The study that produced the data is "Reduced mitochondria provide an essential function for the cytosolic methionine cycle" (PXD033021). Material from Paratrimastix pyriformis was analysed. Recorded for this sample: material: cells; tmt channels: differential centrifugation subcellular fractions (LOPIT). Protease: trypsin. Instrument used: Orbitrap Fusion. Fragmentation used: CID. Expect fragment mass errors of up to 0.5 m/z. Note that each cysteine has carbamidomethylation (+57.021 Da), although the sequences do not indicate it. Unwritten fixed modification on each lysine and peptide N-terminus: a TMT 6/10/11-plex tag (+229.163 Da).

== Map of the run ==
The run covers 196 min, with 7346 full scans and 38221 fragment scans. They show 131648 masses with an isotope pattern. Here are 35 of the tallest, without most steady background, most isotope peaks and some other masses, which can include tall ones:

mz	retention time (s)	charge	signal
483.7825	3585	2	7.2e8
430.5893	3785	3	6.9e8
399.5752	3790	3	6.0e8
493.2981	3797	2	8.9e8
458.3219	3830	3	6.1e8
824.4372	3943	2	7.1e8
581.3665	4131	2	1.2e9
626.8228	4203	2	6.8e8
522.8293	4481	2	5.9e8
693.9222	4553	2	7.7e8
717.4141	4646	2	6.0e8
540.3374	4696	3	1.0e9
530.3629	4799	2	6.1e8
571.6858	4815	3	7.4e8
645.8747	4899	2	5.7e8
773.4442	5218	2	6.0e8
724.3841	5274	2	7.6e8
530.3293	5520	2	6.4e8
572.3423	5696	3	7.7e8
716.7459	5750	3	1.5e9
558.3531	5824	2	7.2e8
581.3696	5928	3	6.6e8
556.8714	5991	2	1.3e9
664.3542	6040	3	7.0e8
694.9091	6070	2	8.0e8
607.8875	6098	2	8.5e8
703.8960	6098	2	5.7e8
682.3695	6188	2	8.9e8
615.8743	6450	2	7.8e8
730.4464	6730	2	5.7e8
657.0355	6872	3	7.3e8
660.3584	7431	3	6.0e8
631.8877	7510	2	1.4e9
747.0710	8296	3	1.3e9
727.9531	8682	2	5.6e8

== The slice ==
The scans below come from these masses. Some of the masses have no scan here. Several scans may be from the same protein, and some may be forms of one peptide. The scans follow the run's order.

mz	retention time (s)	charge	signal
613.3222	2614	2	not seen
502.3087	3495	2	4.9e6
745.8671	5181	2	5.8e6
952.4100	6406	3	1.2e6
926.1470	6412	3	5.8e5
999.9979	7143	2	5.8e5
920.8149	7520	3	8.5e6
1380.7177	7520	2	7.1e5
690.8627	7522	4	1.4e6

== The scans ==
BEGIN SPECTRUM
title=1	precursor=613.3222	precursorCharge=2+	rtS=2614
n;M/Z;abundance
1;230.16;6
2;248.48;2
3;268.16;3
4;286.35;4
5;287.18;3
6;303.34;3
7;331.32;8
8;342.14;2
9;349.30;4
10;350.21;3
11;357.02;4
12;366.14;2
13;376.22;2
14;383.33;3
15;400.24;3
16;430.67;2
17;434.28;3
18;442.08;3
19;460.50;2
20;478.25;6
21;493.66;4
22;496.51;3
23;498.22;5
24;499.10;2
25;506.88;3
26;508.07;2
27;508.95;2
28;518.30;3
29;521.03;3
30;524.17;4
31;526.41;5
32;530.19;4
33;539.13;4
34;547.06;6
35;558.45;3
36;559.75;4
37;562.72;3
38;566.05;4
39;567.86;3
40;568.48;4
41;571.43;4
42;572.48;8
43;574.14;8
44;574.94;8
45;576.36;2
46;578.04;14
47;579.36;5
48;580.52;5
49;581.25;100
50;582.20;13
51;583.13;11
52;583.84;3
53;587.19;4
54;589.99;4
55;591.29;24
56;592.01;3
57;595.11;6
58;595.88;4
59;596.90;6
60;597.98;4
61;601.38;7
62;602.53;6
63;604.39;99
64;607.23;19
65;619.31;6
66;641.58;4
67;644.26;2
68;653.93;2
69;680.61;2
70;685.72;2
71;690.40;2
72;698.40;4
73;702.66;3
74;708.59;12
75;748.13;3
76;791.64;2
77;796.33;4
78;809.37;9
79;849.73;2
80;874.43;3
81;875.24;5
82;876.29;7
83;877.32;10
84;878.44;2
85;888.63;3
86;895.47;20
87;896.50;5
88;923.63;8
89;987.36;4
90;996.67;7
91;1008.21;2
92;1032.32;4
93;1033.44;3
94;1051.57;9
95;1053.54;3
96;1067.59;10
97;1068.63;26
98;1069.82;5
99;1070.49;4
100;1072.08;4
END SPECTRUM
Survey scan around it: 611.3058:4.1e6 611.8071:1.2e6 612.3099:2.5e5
Matched peaks: y4 at 518.30; y5 at 619.31; y7 at 895.47; b1 at 331.32; b2 at 478.25; b3 at 607.23; b4 at 708.59; b5 at 809.37; b6 at 923.63; b7 at 1051.57; y5-H2O at 601.38; y7-H2O at 877.32; b4-H2O at 690.40; a3 at 579.36; p-H2O++ at 604.39; y7 M+1 at 896.50
Matches:
1. TFETTNQR [99%]
Protein: Uncharacterized protein (PAPYR_3832, A0ABQ8UNT4)

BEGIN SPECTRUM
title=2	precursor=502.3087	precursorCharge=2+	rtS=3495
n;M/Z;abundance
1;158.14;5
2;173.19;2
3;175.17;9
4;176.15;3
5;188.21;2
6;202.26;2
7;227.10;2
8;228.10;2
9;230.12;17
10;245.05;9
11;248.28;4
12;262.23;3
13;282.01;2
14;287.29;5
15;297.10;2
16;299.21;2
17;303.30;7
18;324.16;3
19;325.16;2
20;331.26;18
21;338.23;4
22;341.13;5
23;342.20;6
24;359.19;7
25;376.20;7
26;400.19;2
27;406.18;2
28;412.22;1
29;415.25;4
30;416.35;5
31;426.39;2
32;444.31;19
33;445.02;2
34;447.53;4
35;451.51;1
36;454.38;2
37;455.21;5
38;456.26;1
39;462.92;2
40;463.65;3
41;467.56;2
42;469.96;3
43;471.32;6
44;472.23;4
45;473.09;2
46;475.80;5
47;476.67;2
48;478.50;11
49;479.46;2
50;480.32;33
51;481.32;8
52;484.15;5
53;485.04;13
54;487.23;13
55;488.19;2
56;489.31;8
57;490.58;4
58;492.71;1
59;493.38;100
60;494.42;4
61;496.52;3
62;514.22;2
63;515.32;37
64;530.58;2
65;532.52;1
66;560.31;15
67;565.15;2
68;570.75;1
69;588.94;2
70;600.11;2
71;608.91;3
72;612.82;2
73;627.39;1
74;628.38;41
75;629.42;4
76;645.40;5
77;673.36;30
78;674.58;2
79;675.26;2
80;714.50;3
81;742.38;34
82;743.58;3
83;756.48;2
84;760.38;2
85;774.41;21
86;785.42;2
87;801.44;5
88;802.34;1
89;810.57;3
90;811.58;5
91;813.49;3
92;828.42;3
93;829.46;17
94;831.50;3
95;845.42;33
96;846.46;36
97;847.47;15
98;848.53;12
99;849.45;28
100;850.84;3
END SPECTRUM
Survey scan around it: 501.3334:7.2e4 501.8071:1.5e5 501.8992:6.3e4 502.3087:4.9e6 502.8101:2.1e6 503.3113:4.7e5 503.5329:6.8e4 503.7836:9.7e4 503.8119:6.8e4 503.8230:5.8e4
Matched peaks: y1 at 175.17; y2 at 262.23; y3 at 376.20; y4 at 489.31; y5 at 560.31; y6 at 673.36; b1 at 331.26; b2 at 444.31; b3 at 515.32; b4 at 628.38; b5 at 742.38; b6 at 829.46; y3-NH3 at 359.19; y4-H2O at 471.32; a1 at 303.30; a2 at 416.35; a3 at 487.23; a5 at 714.50; y4++ or y2-NH3 at 245.05; p-H2O++ at 493.38; b4 M+1 at 629.42; b5 M+1 at 743.58
Matches:
1. TLALNSR [99%]
Protein: RNase Bm2 (PAPYR_10082, A0ABQ8U9M7)

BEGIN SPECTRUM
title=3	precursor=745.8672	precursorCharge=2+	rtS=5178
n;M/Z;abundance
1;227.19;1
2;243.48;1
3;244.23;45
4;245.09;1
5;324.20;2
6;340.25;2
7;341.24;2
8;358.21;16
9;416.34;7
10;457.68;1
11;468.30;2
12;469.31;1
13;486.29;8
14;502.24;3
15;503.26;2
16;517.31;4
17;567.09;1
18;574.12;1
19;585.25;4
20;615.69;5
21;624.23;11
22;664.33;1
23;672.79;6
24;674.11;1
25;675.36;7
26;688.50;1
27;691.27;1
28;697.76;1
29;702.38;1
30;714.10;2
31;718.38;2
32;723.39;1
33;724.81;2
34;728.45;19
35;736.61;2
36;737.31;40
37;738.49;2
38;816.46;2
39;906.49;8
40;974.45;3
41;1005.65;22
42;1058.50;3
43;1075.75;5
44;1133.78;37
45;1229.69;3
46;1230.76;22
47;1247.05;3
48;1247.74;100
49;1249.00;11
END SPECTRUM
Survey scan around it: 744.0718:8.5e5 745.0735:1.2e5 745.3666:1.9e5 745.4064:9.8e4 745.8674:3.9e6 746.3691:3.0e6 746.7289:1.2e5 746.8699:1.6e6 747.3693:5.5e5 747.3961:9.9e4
Matched peaks: y2 at 244.23; y3 at 358.21; y4 at 486.29; y5 at 585.25; y7 at 816.46; y9 at 974.45; b1 at 416.34; b2 at 517.31; b4 at 675.36; b6 at 906.49; b7 at 1005.65; b8 at 1133.78; b9 at 1247.74; y3-H2O at 340.25; y4-H2O at 468.30; y10-NH3 at 1058.50; b5-H2O at 728.45; b9-H2O at 1229.69; b9-NH3 at 1230.76; p-H2O++ at 737.31
Matches:
1. WTGTACVQNPQ [99%]
Protein: RNase Bm2 (PAPYR_10082, A0ABQ8U9M7)

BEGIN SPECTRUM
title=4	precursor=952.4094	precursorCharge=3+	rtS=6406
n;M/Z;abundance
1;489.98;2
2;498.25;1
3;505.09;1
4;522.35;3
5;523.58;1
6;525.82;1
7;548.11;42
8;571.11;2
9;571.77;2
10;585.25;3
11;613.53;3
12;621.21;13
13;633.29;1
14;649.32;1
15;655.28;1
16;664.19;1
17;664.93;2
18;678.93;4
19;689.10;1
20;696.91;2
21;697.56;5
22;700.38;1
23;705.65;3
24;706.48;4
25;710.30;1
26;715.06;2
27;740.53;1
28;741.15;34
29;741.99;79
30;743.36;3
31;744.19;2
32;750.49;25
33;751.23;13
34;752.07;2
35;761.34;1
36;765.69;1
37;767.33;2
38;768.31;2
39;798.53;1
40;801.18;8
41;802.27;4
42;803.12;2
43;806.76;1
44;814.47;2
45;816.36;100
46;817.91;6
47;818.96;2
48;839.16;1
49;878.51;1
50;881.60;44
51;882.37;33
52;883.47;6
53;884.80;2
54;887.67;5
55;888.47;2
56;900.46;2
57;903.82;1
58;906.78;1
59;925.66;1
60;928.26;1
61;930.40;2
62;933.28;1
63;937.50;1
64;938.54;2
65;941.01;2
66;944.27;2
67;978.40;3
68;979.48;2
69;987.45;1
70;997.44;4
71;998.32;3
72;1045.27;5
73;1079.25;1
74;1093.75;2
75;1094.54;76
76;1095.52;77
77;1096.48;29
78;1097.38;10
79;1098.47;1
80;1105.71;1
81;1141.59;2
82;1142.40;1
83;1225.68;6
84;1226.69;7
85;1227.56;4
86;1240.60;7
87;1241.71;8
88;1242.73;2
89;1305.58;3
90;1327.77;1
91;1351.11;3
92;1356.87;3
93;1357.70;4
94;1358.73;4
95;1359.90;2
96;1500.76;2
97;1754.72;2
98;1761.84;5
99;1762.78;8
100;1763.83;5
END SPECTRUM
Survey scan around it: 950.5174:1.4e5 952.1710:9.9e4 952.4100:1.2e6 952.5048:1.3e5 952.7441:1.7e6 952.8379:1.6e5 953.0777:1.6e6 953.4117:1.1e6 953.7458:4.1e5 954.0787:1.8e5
Matched peaks: y4 at 585.25; y7 at 900.46; y8 at 997.44; y9 at 1094.54; y9++ at 548.11; y10 at 1225.68; y10++ at 613.53; y11++ at 678.93; b7 at 1141.59; b8 at 1240.60; b8++ at 621.21; b11++ at 750.49; b13 at 1761.84; b13++ at 881.60; b4-H2O at 743.36; b4-H2O M+1 at 744.19; y8 M+1 at 998.32; b7 M+1 at 1142.40
Matches:
1. DCQQGCYVSTAMMPPVTDSCYR [99%]
Protein: RNase Bm2 (PAPYR_10082, A0ABQ8U9M7)

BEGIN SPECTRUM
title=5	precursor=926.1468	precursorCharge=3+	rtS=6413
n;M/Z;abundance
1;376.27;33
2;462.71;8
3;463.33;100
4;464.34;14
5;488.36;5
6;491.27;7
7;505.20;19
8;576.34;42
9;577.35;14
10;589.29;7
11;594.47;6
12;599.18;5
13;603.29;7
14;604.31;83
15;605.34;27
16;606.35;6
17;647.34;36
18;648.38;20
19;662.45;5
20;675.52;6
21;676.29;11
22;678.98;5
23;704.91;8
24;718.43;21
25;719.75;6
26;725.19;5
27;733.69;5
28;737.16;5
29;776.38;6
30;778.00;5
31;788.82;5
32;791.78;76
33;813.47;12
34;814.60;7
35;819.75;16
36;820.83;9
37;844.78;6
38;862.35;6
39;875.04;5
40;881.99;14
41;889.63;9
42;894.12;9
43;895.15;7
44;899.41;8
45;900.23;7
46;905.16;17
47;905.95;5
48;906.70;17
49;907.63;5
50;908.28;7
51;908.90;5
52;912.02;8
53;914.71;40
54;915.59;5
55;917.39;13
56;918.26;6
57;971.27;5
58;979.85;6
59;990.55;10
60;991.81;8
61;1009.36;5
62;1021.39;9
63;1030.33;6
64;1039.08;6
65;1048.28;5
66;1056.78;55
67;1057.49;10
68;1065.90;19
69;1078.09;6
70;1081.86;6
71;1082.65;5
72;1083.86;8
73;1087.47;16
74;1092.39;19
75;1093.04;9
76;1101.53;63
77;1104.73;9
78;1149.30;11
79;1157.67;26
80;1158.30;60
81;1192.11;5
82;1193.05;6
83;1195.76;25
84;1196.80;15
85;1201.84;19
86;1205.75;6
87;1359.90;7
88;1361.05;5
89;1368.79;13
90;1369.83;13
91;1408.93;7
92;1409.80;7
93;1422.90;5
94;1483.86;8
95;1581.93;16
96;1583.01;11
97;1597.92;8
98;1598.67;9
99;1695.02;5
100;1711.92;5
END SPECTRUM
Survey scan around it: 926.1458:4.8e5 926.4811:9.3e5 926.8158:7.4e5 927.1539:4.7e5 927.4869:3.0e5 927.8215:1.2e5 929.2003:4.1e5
Matched peaks: y1 at 376.27; y2 at 463.33; y3 at 576.34; y4 at 647.34; y5 at 718.43; y9 at 1195.76; y11++ at 704.91; y14++ at 894.12; b3 at 505.20; b4 at 604.31; b7 at 889.63; b8 at 990.55; b9 at 1104.73; b10 at 1205.75; b11 at 1368.79; b13 at 1581.93; b13++ at 791.78; b18++ at 1065.90; b20++ at 1157.67; b18-H2O++ at 1056.78; y18++ or b9-NH3 at 1087.47; y2 M+1 at 464.34; y3 M+1 at 577.35; b4 M+1 at 605.34; y9 M+1 at 1196.80; b11 M+1 at 1369.83; b13 M+1 at 1583.01
Matches:
1. AGFVPSTTNTYNVNDM[+15.9949]TAAISK [99%]
Protein: RNase Bm2 (PAPYR_10082, A0ABQ8U9M7)

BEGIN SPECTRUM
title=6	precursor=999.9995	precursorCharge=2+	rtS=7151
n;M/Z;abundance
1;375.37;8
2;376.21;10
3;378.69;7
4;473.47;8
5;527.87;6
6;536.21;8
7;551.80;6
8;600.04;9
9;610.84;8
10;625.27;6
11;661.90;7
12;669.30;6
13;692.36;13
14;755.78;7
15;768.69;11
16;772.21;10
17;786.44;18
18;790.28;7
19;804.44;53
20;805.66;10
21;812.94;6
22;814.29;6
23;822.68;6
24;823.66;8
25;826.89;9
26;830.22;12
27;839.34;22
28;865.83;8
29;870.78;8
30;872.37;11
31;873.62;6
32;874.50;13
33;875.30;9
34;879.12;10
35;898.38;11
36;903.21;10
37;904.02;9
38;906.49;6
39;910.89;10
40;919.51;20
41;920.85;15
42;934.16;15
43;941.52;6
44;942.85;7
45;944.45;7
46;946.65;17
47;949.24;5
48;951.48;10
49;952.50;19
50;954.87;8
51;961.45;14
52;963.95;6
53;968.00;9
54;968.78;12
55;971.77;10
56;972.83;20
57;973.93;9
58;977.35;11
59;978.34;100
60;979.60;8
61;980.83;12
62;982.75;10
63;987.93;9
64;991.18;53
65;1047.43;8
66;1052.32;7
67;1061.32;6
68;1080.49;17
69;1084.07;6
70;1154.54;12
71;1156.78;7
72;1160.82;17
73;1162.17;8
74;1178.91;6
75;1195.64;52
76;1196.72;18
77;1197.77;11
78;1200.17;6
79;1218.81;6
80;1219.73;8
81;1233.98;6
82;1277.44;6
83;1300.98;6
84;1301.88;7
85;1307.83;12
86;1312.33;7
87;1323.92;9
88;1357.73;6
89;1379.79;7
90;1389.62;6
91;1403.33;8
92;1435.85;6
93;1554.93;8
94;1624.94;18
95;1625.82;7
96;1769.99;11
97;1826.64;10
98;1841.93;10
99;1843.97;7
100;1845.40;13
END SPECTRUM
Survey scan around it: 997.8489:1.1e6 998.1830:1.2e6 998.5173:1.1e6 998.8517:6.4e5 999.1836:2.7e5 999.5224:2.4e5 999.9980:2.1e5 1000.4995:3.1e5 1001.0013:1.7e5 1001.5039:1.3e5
Matched peaks: y3 at 375.37; y6 at 804.44; y7 at 919.51; y8 at 1047.43; y9 at 1160.82; y10 at 1307.83; y12 at 1435.85; b5 at 692.36; b6 at 839.34; b7 at 952.50; b8 at 1080.49; b9 at 1195.64; b10 at 1323.92; b12 at 1624.94; y6-H2O at 786.44; a3 at 536.21; p-H2O++ at 991.18; b9 M+1 at 1196.72; b12 M+1 at 1625.82
Matches:
1. GNYGAFLQDQWDTVR [99%]
Protein: tRNA-dihydrouridine(16/17) synthase [NAD(P)(+)] (PAPYR_6234, A0ABQ8UJJ8)

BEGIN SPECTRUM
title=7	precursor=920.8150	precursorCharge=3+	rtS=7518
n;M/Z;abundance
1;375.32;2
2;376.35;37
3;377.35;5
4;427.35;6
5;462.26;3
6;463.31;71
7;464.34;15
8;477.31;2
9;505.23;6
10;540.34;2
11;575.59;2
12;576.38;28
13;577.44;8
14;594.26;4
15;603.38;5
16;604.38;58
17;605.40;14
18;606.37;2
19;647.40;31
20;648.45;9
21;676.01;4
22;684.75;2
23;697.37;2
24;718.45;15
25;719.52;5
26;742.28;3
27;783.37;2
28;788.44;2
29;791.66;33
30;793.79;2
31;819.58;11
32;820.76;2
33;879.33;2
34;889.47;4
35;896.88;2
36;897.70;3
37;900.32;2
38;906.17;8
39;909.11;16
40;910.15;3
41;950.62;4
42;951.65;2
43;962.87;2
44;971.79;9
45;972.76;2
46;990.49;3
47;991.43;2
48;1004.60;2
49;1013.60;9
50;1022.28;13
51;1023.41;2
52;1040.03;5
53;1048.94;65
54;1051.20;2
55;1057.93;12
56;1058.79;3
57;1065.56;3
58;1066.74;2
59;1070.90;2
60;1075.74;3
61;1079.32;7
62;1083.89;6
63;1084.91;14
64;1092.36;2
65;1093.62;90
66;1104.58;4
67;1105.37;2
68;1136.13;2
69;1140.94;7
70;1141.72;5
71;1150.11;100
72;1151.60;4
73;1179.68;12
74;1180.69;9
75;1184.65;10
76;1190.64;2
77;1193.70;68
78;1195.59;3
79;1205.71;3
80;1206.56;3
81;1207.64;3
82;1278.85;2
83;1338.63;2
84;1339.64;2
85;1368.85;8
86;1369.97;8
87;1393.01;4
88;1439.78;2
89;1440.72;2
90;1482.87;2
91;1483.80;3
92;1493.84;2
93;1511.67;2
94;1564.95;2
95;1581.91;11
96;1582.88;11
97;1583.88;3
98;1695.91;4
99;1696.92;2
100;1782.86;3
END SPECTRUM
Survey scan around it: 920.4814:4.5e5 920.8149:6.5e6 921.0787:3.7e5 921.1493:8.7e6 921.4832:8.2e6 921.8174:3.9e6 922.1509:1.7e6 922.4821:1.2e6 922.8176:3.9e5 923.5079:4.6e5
Against scan 5, the neutral mass is about 16.00 Da lighter. The peaks in common include scan 5's b11, b13, b13++, y1, y2, y3, y4 and y5. Shifted by that mass, divided by the ion's charge: that scan's b18++ to 1057.93, y9 to 1179.68.
Matched peaks: y1 at 376.35; y2 at 463.31; y3 at 576.38; y4 at 647.40; y5 at 718.45; y6 at 819.58; y7 at 950.62; y8 at 1065.56; y9 at 1179.68; y18++ at 1079.32; b3 at 505.23; b4 at 604.38; b6 at 788.44; b7 at 889.47; b8 at 990.49; b9 at 1104.58; b10 at 1205.71; b11 at 1368.85; b12 at 1482.87; b13 at 1581.91; b13++ at 791.66; b14 at 1695.91; b15++ at 906.17; b16++ at 971.79; b17++ at 1022.28; b18++ at 1057.93; b11-H2O++ at 676.01; y1 M+1 at 377.35; y2 M+1 at 464.34; y3 M+1 at 577.44; b4 M+1 at 605.40; y4 M+1 at 648.45; y5 M+1 at 719.52; y6 M+1 at 820.76; y7 M+1 at 951.65; y8 M+1 at 1066.74; y9 M+1 at 1180.69; b11 M+1 at 1369.97; b13 M+1 at 1582.88; b14 M+1 at 1696.92
Matches:
1. AGFVPSTTNTYNVNDMTAAISK [99%]
Protein: RNase Bm2 (PAPYR_10082, A0ABQ8U9M7)

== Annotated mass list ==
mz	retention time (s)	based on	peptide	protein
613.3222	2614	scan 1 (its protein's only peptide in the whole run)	TFETTNQR	Uncharacterized protein (A0ABQ8UNT4) (rests on one peptide)
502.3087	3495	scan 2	TLALNSR	RNase Bm2 (A0ABQ8U9M7)
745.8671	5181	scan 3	WTGTACVQNPQ	RNase Bm2 (A0ABQ8U9M7)
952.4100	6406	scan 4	DCQQGCYVSTAMMPPVTDSCYR	RNase Bm2 (A0ABQ8U9M7)
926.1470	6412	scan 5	AGFVPSTTNTYNVNDM[+15.9949]TAAISK	RNase Bm2 (A0ABQ8U9M7)
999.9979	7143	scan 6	GNYGAFLQDQWDTVR	tRNA-dihydrouridine(16/17) synthase [NAD(P)(+)] (A0ABQ8UJJ8)
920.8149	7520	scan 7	AGFVPSTTNTYNVNDMTAAISK	RNase Bm2 (A0ABQ8U9M7)
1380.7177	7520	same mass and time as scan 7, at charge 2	AGFVPSTTNTYNVNDMTAAISK	RNase Bm2 (A0ABQ8U9M7)
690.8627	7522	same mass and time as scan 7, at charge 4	AGFVPSTTNTYNVNDMTAAISK	RNase Bm2 (A0ABQ8U9M7)

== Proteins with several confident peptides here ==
- Scans 2, 3, 4, 5 and 7: 4 peptides of RNase Bm2 (PAPYR_10082, A0ABQ8U9M7). These scans cover residues 77-87, 178-184, 194-215 and 257-278 of its 278 residues.